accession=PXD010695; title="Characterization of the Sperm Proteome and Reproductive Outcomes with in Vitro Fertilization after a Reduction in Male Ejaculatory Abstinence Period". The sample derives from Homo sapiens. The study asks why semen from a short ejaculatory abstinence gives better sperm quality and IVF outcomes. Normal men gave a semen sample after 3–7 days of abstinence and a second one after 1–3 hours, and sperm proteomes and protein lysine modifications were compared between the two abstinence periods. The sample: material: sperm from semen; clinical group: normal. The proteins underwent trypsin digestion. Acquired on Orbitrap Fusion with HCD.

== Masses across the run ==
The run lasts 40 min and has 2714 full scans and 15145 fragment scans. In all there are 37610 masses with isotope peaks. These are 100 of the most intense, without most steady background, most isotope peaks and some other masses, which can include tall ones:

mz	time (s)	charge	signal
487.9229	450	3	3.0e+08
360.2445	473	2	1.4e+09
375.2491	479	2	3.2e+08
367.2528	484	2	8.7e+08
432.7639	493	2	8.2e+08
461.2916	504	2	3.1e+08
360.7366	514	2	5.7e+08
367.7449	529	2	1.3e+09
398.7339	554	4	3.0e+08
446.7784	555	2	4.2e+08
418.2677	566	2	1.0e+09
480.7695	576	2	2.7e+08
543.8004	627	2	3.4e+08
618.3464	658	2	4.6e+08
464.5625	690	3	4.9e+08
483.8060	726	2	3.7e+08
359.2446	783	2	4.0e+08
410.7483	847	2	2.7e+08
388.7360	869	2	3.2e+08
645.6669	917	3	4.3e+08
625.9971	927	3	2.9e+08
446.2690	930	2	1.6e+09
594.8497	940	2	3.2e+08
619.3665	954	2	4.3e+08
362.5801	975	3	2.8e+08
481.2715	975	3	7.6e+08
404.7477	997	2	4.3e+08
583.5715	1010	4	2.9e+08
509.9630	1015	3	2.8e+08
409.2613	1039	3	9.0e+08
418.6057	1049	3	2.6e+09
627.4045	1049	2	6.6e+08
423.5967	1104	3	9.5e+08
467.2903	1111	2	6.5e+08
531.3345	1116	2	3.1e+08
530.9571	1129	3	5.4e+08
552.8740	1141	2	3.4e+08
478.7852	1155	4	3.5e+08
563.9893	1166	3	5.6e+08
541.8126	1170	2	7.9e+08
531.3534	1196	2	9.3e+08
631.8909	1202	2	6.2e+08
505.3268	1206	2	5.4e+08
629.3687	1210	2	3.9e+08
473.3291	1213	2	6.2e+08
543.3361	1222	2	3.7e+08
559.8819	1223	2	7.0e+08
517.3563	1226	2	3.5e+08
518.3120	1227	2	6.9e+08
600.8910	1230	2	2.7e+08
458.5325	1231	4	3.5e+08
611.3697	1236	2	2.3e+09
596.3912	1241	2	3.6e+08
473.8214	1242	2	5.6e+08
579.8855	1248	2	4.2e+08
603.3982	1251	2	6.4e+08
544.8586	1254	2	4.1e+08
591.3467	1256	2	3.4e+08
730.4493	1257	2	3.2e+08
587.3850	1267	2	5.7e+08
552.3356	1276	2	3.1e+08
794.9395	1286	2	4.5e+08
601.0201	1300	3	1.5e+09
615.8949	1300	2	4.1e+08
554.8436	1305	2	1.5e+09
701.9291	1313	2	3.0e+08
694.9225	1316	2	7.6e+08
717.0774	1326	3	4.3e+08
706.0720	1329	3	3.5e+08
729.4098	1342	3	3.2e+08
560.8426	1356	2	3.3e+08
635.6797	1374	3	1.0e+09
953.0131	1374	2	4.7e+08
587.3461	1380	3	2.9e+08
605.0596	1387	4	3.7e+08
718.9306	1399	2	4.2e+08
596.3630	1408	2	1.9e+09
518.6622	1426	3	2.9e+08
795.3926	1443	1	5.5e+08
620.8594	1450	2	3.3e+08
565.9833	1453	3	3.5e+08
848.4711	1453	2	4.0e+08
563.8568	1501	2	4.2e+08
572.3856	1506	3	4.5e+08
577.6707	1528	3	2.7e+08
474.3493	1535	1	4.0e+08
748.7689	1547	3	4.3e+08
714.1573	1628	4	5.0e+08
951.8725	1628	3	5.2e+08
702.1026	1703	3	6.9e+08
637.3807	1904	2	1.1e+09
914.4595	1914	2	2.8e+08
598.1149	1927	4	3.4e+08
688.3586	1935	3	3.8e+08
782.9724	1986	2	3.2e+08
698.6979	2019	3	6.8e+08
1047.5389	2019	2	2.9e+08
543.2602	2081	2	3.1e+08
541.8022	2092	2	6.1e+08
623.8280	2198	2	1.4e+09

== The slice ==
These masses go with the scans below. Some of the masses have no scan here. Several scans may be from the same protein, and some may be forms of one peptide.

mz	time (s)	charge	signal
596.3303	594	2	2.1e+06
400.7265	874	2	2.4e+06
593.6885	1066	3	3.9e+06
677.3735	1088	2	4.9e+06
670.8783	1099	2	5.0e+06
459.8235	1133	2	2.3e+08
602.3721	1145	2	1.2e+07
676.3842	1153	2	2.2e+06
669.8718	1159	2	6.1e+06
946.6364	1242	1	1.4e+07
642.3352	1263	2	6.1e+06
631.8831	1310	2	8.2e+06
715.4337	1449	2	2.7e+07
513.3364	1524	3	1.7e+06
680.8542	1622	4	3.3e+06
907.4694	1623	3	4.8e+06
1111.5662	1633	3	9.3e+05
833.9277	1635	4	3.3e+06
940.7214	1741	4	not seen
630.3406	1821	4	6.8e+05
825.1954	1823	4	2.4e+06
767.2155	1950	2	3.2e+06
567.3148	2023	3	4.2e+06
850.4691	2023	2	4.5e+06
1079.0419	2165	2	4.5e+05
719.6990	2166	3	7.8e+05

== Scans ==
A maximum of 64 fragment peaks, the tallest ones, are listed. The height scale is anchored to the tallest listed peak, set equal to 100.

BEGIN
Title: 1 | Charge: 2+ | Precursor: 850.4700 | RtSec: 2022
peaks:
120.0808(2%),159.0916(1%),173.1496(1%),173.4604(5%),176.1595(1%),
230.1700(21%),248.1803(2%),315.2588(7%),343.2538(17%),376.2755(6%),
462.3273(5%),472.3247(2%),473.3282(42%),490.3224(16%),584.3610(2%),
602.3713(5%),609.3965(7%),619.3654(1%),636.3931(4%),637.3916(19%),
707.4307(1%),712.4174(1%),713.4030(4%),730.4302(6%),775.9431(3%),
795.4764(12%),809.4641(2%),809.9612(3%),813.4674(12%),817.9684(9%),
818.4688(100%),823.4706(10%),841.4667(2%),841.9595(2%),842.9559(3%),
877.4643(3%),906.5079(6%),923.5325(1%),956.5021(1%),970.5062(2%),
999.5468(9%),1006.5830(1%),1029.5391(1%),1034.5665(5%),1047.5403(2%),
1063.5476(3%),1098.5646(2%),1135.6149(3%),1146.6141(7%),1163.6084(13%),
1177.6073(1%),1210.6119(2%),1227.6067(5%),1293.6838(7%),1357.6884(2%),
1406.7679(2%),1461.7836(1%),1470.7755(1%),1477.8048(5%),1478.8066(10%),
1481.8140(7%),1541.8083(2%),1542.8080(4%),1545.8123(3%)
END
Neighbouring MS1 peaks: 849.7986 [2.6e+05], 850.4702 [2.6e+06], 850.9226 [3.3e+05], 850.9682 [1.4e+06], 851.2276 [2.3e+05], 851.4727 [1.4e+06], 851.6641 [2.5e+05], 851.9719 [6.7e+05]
Peptide call: (+229.16)-LFFWM(+15.99)QEPK(+229.16) (99%)
Fragment annotation: y1 376.2755, y2 473.3282, y3 602.3713, y4 730.4302, y5 877.4643, y6 1063.5476, y7 1210.6119, y8 1357.6884, b1 343.2538, b2 490.3224, b3 637.3916, b4 823.4706, b5 970.5062, b6 1098.5646, b7 1227.6067, y3-18 584.3610, y4-18 712.4174, y4-17 713.4030, y5-64 813.4674, y6-64 999.5468, y7-64 1146.6141, y8-64 1293.6838, b5-64 906.5079, b6-64 1034.5665, b7-64 1163.6084, a1 315.2588, a2 462.3273, a3 609.3965, a4 795.4764, precursor-64^2 818.4688, precursor-18^2 841.4667, precursor-17^2 841.9595, imm(F) 120.0808, imm(W) 159.0916, whole tag 230.1700

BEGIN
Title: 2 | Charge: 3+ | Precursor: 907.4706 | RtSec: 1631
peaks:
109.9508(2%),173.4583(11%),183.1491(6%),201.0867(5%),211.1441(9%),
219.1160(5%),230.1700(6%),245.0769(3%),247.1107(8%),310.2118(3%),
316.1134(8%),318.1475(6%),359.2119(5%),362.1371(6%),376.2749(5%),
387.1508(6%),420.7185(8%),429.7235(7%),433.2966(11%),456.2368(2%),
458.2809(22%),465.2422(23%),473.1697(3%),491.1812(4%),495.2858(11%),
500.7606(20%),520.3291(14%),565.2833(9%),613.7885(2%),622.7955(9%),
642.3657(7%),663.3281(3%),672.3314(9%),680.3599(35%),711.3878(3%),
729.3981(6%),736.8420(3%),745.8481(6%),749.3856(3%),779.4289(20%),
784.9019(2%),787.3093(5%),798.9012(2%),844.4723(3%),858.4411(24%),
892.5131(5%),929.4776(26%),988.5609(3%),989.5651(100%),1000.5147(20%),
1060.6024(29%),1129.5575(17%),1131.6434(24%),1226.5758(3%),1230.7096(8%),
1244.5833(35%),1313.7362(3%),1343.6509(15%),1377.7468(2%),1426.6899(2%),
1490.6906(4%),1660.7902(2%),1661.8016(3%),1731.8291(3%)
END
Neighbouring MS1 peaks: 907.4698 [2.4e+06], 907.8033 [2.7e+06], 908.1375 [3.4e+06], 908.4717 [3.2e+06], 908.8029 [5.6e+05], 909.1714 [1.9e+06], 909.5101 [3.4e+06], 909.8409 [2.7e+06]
Peptide call: (+229.16)-EVPSSEAAEDVM(+15.99)VAAPLVC(+57.02)SGK(+229.16) (99%)
Fragment annotation: y1 376.2749, y2 433.2966, y3 520.3291, y4 680.3599, y5 779.4289, y6 892.5131, y7 989.5651, y7^2 495.2858, y8 1060.6024, y9 1131.6434, y10 1230.7096, y11 1377.7468, b1 359.2119, b2 458.2809, b4 642.3657, b5 729.3981, b6 858.4411, b7 929.4776, b8 1000.5147, b9 1129.5575, b10 1244.5833, b11 1343.6509, b12 1490.6906, b14 1660.7902, b15 1731.8291, y4-17 663.3281, y11-64 1313.7362, b5-18 711.3878, b10-18 1226.5758, b12-64 1426.6899, int PL-28 183.1491, int EA 201.0867, int PL 211.1441, int VM(+15.99)-28 219.1160, int ED 245.0769, int VM(+15.99) 247.1107, int PLV 310.2118, int AED 316.1134, int M(+15.99)VA 318.1475, int DVM(+15.99) 362.1371, int AAED 387.1508, int EDVM(+15.99) 491.1812, whole tag 230.1700, b14 iso1 1661.8016

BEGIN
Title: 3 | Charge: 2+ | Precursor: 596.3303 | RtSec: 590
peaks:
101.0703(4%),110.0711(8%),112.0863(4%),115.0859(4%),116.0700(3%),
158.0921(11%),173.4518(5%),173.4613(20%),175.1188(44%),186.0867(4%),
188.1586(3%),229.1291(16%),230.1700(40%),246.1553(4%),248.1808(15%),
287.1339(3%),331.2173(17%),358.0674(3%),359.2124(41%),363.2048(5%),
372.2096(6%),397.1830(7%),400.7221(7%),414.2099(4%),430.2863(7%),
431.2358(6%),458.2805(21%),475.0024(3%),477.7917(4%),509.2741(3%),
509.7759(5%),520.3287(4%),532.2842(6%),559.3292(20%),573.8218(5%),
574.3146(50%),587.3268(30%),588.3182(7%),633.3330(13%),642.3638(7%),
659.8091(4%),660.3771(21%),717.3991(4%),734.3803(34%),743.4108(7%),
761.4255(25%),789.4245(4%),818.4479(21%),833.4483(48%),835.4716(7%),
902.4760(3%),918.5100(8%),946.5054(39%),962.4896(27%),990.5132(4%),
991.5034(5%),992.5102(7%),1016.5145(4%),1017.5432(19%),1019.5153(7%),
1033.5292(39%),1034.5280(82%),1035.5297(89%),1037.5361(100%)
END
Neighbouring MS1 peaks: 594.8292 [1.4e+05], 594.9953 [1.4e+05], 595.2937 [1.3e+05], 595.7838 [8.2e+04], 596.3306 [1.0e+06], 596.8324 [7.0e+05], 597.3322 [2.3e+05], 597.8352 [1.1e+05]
Peptide call: (+229.16)-EVTTTGQAR (99%)
Fragment annotation: y1 175.1188, y2 246.1553, y4 431.2358, y5 532.2842, y6 633.3330, y7 734.3803, y8 833.4483, b1 359.2124, b2 458.2805, b3 559.3292, b4 660.3771, b5 761.4255, b6 818.4479, b7 946.5054, b8 1017.5432, y1-17 158.0921, y2-17 229.1291, y4-17 414.2099, b4-18 642.3638, b5-18 743.4108, a1 331.2173, a2 430.2863, a7 918.5100, precursor-18^2 587.3268, int GQ 186.0867, int TGQ 287.1339, imm(Q) 101.0703, imm(R-17) 112.0863, whole tag 230.1700

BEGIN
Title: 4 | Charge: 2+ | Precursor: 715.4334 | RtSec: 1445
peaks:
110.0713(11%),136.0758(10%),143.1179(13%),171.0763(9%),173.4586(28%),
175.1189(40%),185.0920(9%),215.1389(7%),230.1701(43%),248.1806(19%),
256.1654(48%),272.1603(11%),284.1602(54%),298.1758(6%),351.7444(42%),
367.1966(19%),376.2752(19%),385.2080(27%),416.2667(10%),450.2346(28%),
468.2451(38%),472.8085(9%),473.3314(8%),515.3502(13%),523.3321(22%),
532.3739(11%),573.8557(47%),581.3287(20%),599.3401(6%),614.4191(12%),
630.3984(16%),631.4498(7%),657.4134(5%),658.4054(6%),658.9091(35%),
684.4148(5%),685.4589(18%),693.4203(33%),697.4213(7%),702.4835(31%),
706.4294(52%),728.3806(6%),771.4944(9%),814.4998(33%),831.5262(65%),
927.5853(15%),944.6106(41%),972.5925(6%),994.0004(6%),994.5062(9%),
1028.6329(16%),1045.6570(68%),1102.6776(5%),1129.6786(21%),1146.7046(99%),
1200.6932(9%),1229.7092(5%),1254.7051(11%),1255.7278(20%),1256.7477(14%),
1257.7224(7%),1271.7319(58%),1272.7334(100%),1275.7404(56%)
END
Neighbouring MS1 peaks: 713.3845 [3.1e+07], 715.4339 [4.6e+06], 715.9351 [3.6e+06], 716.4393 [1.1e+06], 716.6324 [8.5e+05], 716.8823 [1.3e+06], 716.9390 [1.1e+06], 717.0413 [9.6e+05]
Peptide call: (+42.01)-AGITTIEAVK(+229.16)R (99%)
Fragment annotation: y1 175.1189, y2 532.3739, y3 631.4498, y4 702.4835, y5 831.5262, y5^2 416.2667, y6 944.6106, y6^2 472.8085, y7 1045.6570, y7^2 523.3321, y8 1146.7046, y8^2 573.8557, y9^2 630.3984, y10^2 658.9091, b2 171.0763, b3 284.1602, b4 385.2080, b6 599.3401, b7 728.3806, y2-17 515.3502, y3-17 614.4191, y4-17 685.4589, y5-17 814.4998, y6-17 927.5853, y7-17 1028.6329, y8-17 1129.6786, b4-18 367.1966, b5-18 468.2451, b6-18 581.3287, a3 256.1654, precursor-18^2 706.4294, int IT 215.1389, int GIT 272.1603, int EAVK(+229.16) 657.4134, whole tag 230.1701

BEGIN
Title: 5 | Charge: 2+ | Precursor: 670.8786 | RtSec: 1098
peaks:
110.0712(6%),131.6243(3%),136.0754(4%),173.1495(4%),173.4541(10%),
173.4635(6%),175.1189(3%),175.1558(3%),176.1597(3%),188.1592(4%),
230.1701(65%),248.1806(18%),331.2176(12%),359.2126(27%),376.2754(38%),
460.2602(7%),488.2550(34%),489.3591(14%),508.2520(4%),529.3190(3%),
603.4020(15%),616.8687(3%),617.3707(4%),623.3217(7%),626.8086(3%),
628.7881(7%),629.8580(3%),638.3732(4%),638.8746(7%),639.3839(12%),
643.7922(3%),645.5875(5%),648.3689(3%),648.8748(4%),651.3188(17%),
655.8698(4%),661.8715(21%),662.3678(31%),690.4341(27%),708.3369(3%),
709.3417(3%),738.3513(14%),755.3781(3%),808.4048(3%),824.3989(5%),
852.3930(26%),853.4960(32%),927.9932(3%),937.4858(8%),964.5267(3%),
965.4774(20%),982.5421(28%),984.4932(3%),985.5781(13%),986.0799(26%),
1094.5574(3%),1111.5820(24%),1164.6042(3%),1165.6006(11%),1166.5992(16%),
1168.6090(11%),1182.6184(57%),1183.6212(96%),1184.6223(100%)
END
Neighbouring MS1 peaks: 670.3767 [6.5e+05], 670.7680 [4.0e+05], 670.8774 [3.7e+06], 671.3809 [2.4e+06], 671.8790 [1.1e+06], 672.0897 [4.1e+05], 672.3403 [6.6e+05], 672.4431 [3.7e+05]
Peptide call: (+229.16)-EEYSNLK(+229.16) (99%)
Fragment annotation: y1 376.2754, y2 489.3591, y3 603.4020, y4 690.4341, y5 853.4960, y6 982.5421, b1 359.2126, b2 488.2550, b3 651.3188, b4 738.3513, b5 852.3930, b6 965.4774, y6-18 964.5267, a1 331.2176, a2 460.2602, a3 623.3217, a5 824.3989, a6 937.4858, precursor-18^2 661.8715, precursor-17^2 662.3678, imm(Y) 136.0754, whole tag 230.1701

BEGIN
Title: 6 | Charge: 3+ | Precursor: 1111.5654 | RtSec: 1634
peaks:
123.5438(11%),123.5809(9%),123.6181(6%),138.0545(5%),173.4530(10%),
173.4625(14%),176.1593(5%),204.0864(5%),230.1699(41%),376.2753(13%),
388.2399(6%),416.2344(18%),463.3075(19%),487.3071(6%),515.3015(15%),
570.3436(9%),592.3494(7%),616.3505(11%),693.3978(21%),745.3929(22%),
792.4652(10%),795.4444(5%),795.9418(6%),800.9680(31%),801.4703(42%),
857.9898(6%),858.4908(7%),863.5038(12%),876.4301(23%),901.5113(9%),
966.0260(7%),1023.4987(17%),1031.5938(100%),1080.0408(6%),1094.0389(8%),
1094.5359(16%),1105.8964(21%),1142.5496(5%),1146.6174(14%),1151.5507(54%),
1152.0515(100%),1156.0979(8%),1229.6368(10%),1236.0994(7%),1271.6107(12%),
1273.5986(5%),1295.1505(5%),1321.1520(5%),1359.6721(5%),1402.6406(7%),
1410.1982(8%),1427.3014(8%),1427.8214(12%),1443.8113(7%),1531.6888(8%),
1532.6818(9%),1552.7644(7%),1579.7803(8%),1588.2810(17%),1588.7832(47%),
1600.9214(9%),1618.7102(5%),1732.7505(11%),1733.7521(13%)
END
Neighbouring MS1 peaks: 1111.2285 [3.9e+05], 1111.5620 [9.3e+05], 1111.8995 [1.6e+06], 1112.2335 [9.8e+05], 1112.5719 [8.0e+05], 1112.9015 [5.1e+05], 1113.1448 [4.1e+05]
Peptide call: (+229.16)-GEVTEMFSYEESNPK(+229.16)DPAAVTESK(+229.16) (99%)
Fragment annotation: y1 376.2753, y2 463.3075, y3 592.3494, y4 693.3978, y5 792.4652, y6 863.5038, y8 1031.5938, y9 1146.6174, y11 1600.9214, y11^2 800.9680, y12^2 857.9898, y13^2 901.5113, y14^2 966.0260, b2 416.2344, b3 515.3015, b4 616.3505, b5 745.3929, b6 876.4301, b7 1023.4987, b9 1273.5986, b10 1402.6406, b11 1531.6888, b12 1618.7102, b13 1732.7505, b15^2 1094.0389, b16^2 1151.5507, b16-18^2 1142.5496, a2 388.2399, a3 487.3071, precursor-17^3 1105.8964, int PK(+229.16)D 570.3436, whole tag 230.1699, y11^2 iso1 801.4703, y12^2 iso1 858.4908, b15^2 iso1 1094.5359, b16^2 iso1 1152.0515, b11 iso1 1532.6818, b13 iso1 1733.7521

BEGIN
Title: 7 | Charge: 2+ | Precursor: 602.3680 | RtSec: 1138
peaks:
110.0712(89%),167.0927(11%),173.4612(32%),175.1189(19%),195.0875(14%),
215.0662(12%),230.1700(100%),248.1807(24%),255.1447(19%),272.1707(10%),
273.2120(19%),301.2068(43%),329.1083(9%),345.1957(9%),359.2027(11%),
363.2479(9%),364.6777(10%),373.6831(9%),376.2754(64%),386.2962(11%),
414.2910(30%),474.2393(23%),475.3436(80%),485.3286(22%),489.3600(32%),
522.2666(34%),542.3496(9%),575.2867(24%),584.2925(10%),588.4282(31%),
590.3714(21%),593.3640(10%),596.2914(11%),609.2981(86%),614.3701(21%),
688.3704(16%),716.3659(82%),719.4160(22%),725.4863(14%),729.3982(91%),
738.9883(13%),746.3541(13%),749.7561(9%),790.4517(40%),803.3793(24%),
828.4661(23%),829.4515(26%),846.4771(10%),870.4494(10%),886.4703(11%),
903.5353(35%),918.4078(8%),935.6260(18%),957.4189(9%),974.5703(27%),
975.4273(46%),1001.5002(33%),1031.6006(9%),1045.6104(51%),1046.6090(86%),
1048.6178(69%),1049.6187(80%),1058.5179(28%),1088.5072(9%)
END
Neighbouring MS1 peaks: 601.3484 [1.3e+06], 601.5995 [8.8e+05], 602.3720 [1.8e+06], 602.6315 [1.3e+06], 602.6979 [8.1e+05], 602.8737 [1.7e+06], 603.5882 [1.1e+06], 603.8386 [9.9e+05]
Peptide call: (+229.16)-ALAEDVK(+229.16) (90%)
Fragment annotation: y1 376.2754, y2 475.3436, y3 590.3714, y4 719.4160, y5 790.4517, y6 903.5353, b1 301.2068, b2 414.2910, b3 485.3286, b4 614.3701, b5 729.3982, b6 828.4661, a1 273.2120, a2 386.2962, precursor-18^2 593.3640, whole tag 230.1700

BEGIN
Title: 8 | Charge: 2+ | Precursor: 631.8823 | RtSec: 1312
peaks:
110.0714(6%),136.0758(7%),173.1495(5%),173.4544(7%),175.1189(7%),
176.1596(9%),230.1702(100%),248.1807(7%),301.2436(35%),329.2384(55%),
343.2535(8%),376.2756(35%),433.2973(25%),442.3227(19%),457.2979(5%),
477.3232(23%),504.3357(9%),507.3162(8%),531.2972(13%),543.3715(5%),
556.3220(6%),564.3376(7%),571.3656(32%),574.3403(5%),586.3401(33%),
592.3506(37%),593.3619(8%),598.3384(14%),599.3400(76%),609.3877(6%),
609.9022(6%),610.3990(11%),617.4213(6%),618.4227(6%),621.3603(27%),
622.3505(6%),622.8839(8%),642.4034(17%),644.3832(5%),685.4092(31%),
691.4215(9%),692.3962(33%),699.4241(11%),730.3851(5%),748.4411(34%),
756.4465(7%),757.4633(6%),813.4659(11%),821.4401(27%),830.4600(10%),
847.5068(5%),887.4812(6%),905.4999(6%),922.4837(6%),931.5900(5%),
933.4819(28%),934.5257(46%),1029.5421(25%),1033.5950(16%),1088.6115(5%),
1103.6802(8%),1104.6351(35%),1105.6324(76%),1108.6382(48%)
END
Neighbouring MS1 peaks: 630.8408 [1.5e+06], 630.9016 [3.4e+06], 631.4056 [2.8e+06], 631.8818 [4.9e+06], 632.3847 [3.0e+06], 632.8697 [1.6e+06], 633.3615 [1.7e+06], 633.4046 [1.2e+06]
Peptide call: (+229.16)-VLEAGMGK(+229.16) (99%)
Fragment annotation: y1 376.2756, y2 433.2973, y3 564.3376, y4 621.3603, y5 692.3962, y6 821.4401, y7 934.5257, b1 329.2384, b2 442.3227, b3 571.3656, b4 642.4034, b5 699.4241, b6 830.4600, b7 887.4812, a1 301.2436, a3 543.3715, whole tag 230.1702

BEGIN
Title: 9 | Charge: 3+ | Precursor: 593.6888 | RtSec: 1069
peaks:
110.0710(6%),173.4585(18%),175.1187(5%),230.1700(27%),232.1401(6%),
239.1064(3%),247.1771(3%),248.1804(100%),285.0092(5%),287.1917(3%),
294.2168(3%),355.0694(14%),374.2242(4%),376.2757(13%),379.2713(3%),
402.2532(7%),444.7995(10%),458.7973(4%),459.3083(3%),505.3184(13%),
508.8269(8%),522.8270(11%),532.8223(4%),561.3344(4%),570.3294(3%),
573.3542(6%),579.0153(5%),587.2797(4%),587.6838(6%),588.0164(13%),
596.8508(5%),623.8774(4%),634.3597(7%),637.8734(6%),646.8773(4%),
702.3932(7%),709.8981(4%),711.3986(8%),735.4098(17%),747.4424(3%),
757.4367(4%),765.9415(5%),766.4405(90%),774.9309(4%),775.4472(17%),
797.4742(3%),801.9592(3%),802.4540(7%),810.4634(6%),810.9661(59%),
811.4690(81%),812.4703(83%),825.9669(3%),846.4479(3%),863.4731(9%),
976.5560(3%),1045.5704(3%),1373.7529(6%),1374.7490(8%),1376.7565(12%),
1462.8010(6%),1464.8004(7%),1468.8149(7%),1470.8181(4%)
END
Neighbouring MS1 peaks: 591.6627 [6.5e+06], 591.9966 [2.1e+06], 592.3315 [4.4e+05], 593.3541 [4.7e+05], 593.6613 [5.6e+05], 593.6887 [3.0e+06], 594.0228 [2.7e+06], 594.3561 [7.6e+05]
Peptide call: (+229.16)-K(+229.16)MWQLEEK(+229.16) (60%)
Fragment annotation: y1 376.2757, y2 505.3184, y3 634.3597, y4 747.4424, y4^2 374.2242, b1^2 294.2168, b5^2 573.3542, b6^2 637.8734, b7^2 702.3932, precursor-18^3 587.6838, precursor-17^3 588.0164, whole tag 230.1700

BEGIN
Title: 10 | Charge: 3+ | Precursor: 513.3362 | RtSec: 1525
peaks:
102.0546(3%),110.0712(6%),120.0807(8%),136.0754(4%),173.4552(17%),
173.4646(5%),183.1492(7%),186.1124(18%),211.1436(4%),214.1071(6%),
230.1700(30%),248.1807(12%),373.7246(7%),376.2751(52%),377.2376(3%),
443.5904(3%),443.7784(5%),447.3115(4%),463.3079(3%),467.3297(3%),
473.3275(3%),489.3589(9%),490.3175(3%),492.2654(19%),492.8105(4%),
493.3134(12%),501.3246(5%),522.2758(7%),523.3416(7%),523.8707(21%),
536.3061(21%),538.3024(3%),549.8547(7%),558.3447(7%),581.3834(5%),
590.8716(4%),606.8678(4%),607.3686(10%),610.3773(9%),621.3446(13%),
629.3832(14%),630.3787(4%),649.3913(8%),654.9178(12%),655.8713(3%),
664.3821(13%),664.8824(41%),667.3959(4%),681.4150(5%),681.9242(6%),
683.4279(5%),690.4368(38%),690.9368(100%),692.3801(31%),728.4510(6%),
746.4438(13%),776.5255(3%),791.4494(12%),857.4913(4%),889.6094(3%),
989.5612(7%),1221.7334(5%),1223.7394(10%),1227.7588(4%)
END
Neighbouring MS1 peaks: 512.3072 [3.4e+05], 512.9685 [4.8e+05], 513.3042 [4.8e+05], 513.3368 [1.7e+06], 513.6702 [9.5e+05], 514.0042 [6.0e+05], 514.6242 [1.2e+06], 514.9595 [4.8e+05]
Peptide call: (+229.16)-FDISLK(+229.16)K(+229.16) (95%)
Fragment annotation: y1 376.2751, y4^2 467.3297, y5^2 523.8707, y6^2 581.3834, b1 377.2376, b2 492.2654, b4 692.3801, a4 664.3821, imm(F) 120.0807, whole tag 230.1700

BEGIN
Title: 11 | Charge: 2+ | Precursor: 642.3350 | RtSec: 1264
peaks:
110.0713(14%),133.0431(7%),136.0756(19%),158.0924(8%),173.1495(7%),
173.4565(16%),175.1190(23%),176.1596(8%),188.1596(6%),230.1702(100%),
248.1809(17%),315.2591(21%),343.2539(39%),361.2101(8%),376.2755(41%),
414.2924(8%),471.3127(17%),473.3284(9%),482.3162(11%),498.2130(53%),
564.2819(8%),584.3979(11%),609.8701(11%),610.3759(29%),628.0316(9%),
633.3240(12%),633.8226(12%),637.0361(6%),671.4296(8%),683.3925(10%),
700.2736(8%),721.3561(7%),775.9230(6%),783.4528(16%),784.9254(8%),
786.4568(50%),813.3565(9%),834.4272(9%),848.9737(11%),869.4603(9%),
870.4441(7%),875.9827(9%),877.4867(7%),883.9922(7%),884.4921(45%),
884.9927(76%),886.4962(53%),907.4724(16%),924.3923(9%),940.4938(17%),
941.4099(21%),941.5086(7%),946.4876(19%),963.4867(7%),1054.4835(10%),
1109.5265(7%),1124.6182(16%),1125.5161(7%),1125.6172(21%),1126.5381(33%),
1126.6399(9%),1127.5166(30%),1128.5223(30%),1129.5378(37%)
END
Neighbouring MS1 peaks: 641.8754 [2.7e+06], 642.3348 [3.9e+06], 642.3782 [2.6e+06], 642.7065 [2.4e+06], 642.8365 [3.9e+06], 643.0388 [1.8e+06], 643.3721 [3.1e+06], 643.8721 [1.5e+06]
Peptide call: (+229.16)-IQLSDC(+57.02)YR (99%)
Fragment annotation: y1 175.1190, y3 498.2130, y5 700.2736, y6 813.3565, y7 941.4099, b1 343.2539, b2 471.3127, b3 584.3979, b4 671.4296, b5 786.4568, b6 946.4876, y1-17 158.0924, y7-17 924.3923, a1 315.2591, precursor-18^2 633.3240, precursor-17^2 633.8226, imm(C(cam)) 133.0431, imm(Y) 136.0756, whole tag 230.1702

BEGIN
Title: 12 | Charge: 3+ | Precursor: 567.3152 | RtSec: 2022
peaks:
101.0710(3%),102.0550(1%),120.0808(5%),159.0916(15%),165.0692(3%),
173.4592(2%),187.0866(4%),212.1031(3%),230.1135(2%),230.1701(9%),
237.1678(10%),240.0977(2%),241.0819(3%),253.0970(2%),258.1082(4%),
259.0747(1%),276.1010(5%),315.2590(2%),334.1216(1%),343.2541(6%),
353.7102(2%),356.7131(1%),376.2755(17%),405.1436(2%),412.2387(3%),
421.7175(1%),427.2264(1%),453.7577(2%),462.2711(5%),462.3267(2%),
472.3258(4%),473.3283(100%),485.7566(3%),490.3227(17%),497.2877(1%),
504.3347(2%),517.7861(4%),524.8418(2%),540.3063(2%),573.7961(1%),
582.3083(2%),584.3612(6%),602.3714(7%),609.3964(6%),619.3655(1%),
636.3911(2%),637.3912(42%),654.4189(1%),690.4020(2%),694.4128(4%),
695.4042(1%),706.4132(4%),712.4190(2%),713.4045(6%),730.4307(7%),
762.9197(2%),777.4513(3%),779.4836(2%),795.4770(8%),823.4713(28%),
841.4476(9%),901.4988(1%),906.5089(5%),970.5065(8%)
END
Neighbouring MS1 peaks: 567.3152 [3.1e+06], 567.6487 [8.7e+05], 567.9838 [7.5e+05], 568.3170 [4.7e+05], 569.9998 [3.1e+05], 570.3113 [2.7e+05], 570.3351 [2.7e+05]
The same neutral mass as scan 1, at another charge and at about the same time. Shared peaks include that scan's b2, b3, b4, b5, y1, y2, y3 and y4.
Peptide call: (+229.16)-LFFWM(+15.99)QEPK(+229.16) (99%)
Fragment annotation: y1 376.2755, y2 473.3283, y2^2 237.1678, y3 602.3714, y4 730.4307, b1 343.2541, b2 490.3227, b3 637.3912, b4 823.4713, b5 970.5065, y3-18 584.3612, y4-18 712.4190, y4-17 713.4045, y4-18^2 356.7131, b5-64 906.5089, a1 315.2590, a2 462.3267, a3 609.3964, a4 795.4770, int QE-28 230.1135, int QE-18 240.0977, int QE 258.1082, int M(+15.99)Q 276.1010, int WM(+15.99) 334.1216, int M(+15.99)QE 405.1436, imm(Q) 101.0710, imm(E) 102.0550, imm(F) 120.0808, imm(W) 159.0916, whole tag 230.1701

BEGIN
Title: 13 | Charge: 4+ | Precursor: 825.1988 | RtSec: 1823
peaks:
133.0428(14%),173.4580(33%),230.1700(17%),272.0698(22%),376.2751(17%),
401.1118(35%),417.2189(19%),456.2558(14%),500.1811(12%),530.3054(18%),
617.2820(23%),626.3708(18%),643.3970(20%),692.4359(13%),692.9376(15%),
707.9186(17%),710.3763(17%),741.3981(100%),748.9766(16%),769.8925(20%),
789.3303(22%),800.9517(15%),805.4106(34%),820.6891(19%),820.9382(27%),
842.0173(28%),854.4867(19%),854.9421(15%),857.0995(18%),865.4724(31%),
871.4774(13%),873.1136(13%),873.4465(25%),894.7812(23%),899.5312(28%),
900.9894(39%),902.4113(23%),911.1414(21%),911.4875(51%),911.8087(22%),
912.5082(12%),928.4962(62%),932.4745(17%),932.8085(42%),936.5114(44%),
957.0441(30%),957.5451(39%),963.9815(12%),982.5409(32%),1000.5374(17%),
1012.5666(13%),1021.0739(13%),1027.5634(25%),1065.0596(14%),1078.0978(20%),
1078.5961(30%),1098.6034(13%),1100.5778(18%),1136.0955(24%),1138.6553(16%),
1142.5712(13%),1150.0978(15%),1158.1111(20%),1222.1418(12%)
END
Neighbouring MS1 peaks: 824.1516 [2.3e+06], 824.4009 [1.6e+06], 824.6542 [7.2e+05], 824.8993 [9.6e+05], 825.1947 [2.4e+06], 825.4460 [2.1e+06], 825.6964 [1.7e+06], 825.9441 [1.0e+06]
Peptide call: (+229.16)-AAIEQSVK(+229.16)EGEEAAQEAAVGQNVIGQGR (90%)
Fragment annotation: y4 417.2189, y5 530.3054, y8 871.4774, y9 928.4962, y10 1027.5634, y11 1098.6034, b8^2 643.3970, b9^2 707.9186, b11^2 800.9517, b12^2 865.4724, b13^2 900.9894, b14^2 936.5114, b15^2 1000.5374, b16^2 1065.0596, b17^2 1100.5778, b18^2 1136.0955, precursor-18^4 820.6891, precursor-17^4 820.9382, whole tag 230.1700

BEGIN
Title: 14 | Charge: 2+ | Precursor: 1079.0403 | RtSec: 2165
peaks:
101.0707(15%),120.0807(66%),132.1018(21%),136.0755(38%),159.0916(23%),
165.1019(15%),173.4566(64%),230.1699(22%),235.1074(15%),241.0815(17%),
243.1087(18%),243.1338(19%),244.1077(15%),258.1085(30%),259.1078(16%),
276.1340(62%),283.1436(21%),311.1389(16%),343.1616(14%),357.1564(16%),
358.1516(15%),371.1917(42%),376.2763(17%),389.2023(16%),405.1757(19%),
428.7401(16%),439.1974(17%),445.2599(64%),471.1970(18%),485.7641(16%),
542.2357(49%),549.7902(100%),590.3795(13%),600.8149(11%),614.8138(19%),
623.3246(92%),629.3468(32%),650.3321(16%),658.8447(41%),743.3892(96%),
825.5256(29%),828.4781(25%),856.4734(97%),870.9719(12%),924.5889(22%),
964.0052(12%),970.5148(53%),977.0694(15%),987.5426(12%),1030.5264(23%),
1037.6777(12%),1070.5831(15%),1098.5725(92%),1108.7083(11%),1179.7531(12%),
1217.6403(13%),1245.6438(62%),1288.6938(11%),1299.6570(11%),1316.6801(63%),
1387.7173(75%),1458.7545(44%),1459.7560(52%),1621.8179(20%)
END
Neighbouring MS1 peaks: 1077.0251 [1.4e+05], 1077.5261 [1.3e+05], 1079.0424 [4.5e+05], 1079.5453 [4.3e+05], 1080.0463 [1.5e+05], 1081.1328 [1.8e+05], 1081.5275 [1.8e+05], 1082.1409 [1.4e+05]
Peptide call: (+229.16)-TNPSNINQFAAAYFQEL (99%)
Fragment annotation: y1 132.1018, y3 389.2023, b2 445.2599, b4 629.3468, b5 743.3892, b6 856.4734, b7 970.5148, b8 1098.5725, b9 1245.6438, b10 1316.6801, b11 1387.7173, b12 1458.7545, b13 1621.8179, y2-18 243.1338, y3-18 371.1917, b10-17 1299.6570, a6 828.4781, a8 1070.5831, a9 1217.6403, a10 1288.6938, int AY 235.1074, int NQ 243.1087, int QE 258.1085, int QF 276.1340, int YF-28 283.1436, int YF 311.1389, int FQE 405.1757, int YFQ 439.1974, imm(Q) 101.0707, imm(F) 120.0807, imm(Y) 136.0755, whole tag 230.1699, b12 iso1 1459.7560

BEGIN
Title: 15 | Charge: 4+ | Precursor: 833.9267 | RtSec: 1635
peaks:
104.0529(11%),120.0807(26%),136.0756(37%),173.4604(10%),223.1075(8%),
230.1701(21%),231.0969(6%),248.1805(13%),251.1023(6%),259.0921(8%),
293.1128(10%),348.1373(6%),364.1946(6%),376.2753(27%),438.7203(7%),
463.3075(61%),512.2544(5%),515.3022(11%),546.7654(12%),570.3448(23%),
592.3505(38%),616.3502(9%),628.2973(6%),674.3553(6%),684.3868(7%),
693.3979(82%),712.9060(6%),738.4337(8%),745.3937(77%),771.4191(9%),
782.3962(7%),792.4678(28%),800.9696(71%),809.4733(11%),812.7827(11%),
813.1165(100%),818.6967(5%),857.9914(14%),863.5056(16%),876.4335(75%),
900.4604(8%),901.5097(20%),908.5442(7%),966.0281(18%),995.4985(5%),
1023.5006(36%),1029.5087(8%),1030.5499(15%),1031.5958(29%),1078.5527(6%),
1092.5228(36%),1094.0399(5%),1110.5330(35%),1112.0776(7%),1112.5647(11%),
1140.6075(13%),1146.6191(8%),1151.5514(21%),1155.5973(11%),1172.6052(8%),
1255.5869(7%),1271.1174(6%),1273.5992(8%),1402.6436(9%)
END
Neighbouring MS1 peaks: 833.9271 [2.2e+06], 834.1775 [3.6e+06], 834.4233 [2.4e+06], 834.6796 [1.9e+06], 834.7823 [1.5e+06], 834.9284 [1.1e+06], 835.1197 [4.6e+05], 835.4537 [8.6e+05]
The same neutral mass as scan 6, in a different charge state and at about the same time. Shared peaks include that scan's y5, y6, y8, y9, y11^2, y12^2, y13^2 and y14^2.
Peptide call: (+229.16)-GEVTEMFSYEESNPK(+229.16)DPAAVTESK(+229.16) (99%)
Fragment annotation: y1 376.2753, y2 463.3075, y3 592.3505, y4 693.3979, y5 792.4678, y6 863.5056, y8 1031.5958, y9 1146.6191, y11^2 800.9696, y12^2 857.9914, y13^2 901.5097, y14^2 966.0281, y15^2 1030.5499, y16^2 1112.0776, y17^2 1155.5973, b3 515.3022, b4 616.3502, b5 745.3937, b6 876.4335, b7 1023.5006, b8 1110.5330, b9 1273.5992, b10 1402.6436, b15^2 1094.0399, b16^2 1151.5514, b19^2 1271.1174, b8-18 1092.5228, b9-18 1255.5869, int SY-28 223.1075, int TE 231.0969, int SY 251.1023, int EE 259.0921, int YE 293.1128, int PK(+229.16)D 570.3448, int NPK(+229.16)D 684.3868, int PK(+229.16)DPA 738.4337, int PK(+229.16)DPAA 809.4733, imm(M) 104.0529, imm(F) 120.0807, imm(Y) 136.0756, whole tag 230.1701

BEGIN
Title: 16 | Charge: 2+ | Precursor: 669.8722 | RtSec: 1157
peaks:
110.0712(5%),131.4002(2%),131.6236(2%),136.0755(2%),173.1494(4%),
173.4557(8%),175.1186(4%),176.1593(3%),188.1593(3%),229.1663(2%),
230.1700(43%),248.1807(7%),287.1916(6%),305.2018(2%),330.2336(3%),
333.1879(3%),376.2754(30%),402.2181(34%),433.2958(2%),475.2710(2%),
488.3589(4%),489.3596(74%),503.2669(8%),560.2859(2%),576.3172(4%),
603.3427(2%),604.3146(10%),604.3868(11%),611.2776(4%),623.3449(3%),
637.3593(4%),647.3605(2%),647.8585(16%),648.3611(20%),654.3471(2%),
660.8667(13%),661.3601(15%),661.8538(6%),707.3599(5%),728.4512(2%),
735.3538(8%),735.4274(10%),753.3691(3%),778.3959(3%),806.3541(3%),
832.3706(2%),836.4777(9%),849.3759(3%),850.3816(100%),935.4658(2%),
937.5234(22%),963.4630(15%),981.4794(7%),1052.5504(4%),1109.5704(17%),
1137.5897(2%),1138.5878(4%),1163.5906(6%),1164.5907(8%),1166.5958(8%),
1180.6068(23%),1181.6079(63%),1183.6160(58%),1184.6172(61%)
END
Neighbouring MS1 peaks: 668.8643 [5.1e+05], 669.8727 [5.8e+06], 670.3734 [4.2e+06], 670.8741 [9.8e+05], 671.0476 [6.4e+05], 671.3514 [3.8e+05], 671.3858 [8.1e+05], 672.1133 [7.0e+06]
Peptide call: (+229.16)-GN(+0.98)TTMDIK(+229.16) (99%)
Fragment annotation: y1 376.2754, y2 489.3596, y3 604.3868, y4 735.4274, y5 836.4777, y6 937.5234, y7 1052.5504, b1 287.1916, b2 402.2181, b3 503.2669, b4 604.3146, b5 735.3538, b6 850.3816, b7 963.4630, b6-18 832.3706, a3 475.2710, a4 576.3172, a5 707.3599, a7 935.4658, precursor-18^2 660.8667, precursor-17^2 661.3601, whole tag 230.1700

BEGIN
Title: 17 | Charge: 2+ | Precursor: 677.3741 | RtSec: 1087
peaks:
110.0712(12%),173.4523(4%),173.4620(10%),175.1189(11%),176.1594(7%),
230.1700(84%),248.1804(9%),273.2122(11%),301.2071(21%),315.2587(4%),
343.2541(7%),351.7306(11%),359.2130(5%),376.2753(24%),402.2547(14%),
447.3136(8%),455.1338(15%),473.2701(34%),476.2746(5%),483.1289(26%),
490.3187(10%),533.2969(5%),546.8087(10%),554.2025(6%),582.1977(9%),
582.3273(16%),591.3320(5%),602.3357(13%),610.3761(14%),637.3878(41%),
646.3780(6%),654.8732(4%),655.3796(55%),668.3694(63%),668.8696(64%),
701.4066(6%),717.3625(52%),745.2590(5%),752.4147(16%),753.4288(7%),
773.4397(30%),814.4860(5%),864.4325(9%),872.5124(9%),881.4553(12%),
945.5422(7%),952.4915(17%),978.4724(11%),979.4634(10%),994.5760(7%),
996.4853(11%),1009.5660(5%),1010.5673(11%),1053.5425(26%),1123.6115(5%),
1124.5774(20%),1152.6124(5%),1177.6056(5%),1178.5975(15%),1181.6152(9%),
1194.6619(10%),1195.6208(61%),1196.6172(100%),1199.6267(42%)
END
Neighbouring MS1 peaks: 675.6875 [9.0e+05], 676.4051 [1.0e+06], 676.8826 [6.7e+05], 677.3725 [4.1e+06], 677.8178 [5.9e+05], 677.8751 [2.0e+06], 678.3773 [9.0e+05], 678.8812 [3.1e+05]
Peptide call: (+229.16)-ATAEDFNK(+229.16) (99%)
Fragment annotation: y1 376.2753, y2 490.3187, y3 637.3878, y4 752.4147, y5 881.4553, y6 952.4915, y7 1053.5425, b1 301.2071, b2 402.2547, b4 602.3357, b5 717.3625, b6 864.4325, b7 978.4724, a1 273.2122, precursor-18^2 668.3694, whole tag 230.1700, precursor-18^2 iso1 668.8696

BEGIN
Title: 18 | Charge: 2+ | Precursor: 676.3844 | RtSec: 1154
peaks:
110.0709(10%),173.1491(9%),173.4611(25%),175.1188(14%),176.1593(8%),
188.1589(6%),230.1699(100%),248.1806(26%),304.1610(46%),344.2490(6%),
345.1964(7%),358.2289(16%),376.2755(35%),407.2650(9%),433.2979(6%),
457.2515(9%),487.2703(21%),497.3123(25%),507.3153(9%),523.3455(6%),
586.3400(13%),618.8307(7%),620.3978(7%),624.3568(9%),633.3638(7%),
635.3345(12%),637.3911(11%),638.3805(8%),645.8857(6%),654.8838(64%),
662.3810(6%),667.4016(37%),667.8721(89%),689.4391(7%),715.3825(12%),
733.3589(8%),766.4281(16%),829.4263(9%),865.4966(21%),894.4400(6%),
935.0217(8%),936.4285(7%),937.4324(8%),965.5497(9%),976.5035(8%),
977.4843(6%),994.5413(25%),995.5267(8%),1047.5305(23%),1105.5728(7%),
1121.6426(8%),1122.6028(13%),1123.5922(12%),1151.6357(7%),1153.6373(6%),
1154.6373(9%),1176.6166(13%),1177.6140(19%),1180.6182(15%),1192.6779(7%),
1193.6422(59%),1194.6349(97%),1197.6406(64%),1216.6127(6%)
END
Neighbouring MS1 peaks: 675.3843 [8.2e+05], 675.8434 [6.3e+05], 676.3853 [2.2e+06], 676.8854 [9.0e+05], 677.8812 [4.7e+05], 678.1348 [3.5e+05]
Peptide call: (+229.16)-QEVENFK(+229.16) (99%)
Fragment annotation: y1 376.2755, y2 523.3455, y3 637.3911, y4 766.4281, y5 865.4966, y6 994.5413, b1 358.2289, b2 487.2703, b3 586.3400, b4 715.3825, b5 829.4263, b6 976.5035, precursor-17^2 667.8721, whole tag 230.1699

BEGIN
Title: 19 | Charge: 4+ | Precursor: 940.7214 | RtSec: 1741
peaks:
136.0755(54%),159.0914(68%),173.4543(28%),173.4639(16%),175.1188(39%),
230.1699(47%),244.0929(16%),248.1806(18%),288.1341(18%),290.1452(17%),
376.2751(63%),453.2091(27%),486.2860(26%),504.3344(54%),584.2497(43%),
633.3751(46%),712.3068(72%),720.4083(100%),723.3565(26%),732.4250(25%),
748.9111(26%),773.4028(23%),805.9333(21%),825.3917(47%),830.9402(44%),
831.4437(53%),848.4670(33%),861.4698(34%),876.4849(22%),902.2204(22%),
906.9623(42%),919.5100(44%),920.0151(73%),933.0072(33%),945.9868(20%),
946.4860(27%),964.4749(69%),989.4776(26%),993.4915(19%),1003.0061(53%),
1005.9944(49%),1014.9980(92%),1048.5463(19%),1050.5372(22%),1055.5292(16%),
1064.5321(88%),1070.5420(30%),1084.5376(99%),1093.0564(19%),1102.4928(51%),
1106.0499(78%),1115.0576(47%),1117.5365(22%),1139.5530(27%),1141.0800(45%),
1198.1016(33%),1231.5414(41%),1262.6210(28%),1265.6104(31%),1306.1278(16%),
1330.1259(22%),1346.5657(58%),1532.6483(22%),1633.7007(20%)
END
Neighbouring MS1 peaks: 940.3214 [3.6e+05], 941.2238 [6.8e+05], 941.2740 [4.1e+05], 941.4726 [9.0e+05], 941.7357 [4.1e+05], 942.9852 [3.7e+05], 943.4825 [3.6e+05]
Peptide call: (+229.16)-IEWDTDQWK(+229.16)TENYINESTEAQSEQK(+229.16) (99%)
Fragment annotation: y1 376.2751, y2 504.3344, y3 633.3751, y4 720.4083, y5 848.4670, y6 919.5100, y7 1048.5463, b4 773.4028, b6 989.4776, b7 1117.5365, b9^2 830.9402, b11^2 945.9868, b12^2 1003.0061, b13^2 1084.5376, b14^2 1141.0800, b15^2 1198.1016, b16^2 1262.6210, b17^2 1306.1278, y5-17 831.4437, imm(Y) 136.0755, imm(W) 159.0914, whole tag 230.1699, b11^2 iso1 946.4860
Another precursor seems to contribute: (+229.16)-QQFVEYDK(+229.16)NSDDTVTWDEYNIQMYDR [z=4] - y1 175.1188, y2 290.1452, y3 453.2091, b2 486.2860, y4 584.2497, y5 712.3068, b4 732.4250, y6 825.3917, b5 861.4698, y8 1102.4928, b7 1139.5530, y9 1231.5414, y10 1346.5657, y11 1532.6483, y12 1633.7007

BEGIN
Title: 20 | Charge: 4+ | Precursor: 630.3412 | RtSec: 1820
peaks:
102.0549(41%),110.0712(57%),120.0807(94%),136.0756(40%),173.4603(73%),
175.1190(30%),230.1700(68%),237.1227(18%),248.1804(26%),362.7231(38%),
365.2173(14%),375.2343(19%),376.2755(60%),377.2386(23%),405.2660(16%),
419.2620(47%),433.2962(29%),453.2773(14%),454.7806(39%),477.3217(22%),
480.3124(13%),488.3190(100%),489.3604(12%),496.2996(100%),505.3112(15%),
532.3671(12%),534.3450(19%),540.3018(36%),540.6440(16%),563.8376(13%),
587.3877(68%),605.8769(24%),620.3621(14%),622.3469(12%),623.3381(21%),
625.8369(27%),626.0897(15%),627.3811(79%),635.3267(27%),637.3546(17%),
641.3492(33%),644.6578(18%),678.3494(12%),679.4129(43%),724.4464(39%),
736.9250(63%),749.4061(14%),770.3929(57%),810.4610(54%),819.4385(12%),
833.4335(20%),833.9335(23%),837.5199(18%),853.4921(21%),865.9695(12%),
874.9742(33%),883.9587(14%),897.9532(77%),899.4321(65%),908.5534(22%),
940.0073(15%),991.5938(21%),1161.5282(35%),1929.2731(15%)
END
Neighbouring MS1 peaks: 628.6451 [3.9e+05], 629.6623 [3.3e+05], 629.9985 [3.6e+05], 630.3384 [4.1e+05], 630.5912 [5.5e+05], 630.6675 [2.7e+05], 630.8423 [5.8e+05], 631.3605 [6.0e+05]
Peptide call: (+229.16)-FYTEEFDFK(+229.16)EHVISIR (99%)
Fragment annotation: y1 175.1190, y3 375.2343, y4 488.3190, y5 587.3877, y6 724.4464, y6^2 362.7231, y7 853.4921, y8^2 605.8769, y9^2 679.4129, y9^3 453.2773, y10^2 736.9250, y11^2 810.4610, y11^3 540.6440, y12^2 874.9742, b1 377.2386, b2 540.3018, b3 641.3492, b4 770.3929, b5 899.4321, b7 1161.5282, b9^2 833.4335, b10^2 897.9532, b11^3 644.6578, y12-18^2 865.9695, b3-18 623.3381, precursor-18^4 625.8369, precursor-17^4 626.0897, int DFK(+229.16) 620.3621, int DFK(+229.16)E 749.4061, imm(E) 102.0549, imm(H) 110.0712, imm(F) 120.0807, imm(Y) 136.0756, whole tag 230.1700, b9^2 iso1 833.9335

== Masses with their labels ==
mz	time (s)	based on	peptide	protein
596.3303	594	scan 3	(+229.16)-EVTTTGQAR	HYDIN
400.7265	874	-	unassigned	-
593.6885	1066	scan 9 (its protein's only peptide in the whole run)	(+229.16)-K(+229.16)MWQLEEK(+229.16) (uncertain)	SERPINA2, if the peptide is right (rests on one peptide)
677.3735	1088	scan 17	(+229.16)-ATAEDFNK(+229.16)	ELMO2
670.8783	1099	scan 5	(+229.16)-EEYSNLK(+229.16)	ATRN
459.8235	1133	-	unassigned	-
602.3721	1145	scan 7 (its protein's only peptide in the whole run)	(+229.16)-ALAEDVK(+229.16)	QSOX1 (rests on one peptide)
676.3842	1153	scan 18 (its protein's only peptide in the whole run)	(+229.16)-QEVENFK(+229.16)	LARP1 (or a close relative) (rests on one peptide)
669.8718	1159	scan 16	(+229.16)-GN(+0.98)TTMDIK(+229.16)	CABYR
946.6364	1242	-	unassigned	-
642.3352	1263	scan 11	(+229.16)-IQLSDC(+57.02)YR	HYDIN
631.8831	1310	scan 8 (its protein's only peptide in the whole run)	(+229.16)-VLEAGMGK(+229.16)	HDAC6 (rests on one peptide)
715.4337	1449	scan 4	(+42.01)-AGITTIEAVK(+229.16)R	TPM3 (or a close relative)
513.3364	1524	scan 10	(+229.16)-FDISLK(+229.16)K(+229.16)	HM13
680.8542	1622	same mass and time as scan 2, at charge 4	(+229.16)-EVPSSEAAEDVM(+15.99)VAAPLVC(+57.02)SGK(+229.16)	CABYR
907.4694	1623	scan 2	(+229.16)-EVPSSEAAEDVM(+15.99)VAAPLVC(+57.02)SGK(+229.16)	CABYR
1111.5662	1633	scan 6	(+229.16)-GEVTEMFSYEESNPK(+229.16)DPAAVTESK(+229.16)	HM13
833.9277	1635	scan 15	(+229.16)-GEVTEMFSYEESNPK(+229.16)DPAAVTESK(+229.16)	HM13
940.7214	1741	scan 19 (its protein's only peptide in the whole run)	(+229.16)-IEWDTDQWK(+229.16)TENYINESTEAQSEQK(+229.16)	LRRC37A3 (rests on one peptide)
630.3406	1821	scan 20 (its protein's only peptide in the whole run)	(+229.16)-FYTEEFDFK(+229.16)EHVISIR	TUT7 (rests on one peptide)
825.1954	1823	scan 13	(+229.16)-AAIEQSVK(+229.16)EGEEAAQEAAVGQNVIGQGR	HYDIN
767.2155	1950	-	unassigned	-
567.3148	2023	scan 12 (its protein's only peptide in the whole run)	(+229.16)-LFFWM(+15.99)QEPK(+229.16)	ADRM1 (rests on one peptide)
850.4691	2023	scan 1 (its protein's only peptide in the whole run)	(+229.16)-LFFWM(+15.99)QEPK(+229.16)	ADRM1 (rests on one peptide)
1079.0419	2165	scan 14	(+229.16)-TNPSNINQFAAAYFQEL	CABYR
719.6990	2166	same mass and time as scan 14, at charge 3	(+229.16)-TNPSNINQFAAAYFQEL	CABYR

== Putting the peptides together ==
- Scans 2, 14 and 16: 3 peptides of Calcium-binding tyrosine phosphorylation-regulated protein (CABYR, O75952). These scans cover residues 28-44, 49-56 and 208-229 of its 493 residues.
- Scans 3, 11 and 13: 3 peptides of Hydrocephalus-inducing protein homolog (HYDIN, Q4G0P3). These scans cover residues 2093-2120, 2222-2229 and 3252-3260 of its 5121 residues.
- Scans 6, 10 and 15: 2 peptides of Signal peptide peptidase (HM13, Q8TCT9). These scans cover residues 279-285 and 338-361 of its 377 residues.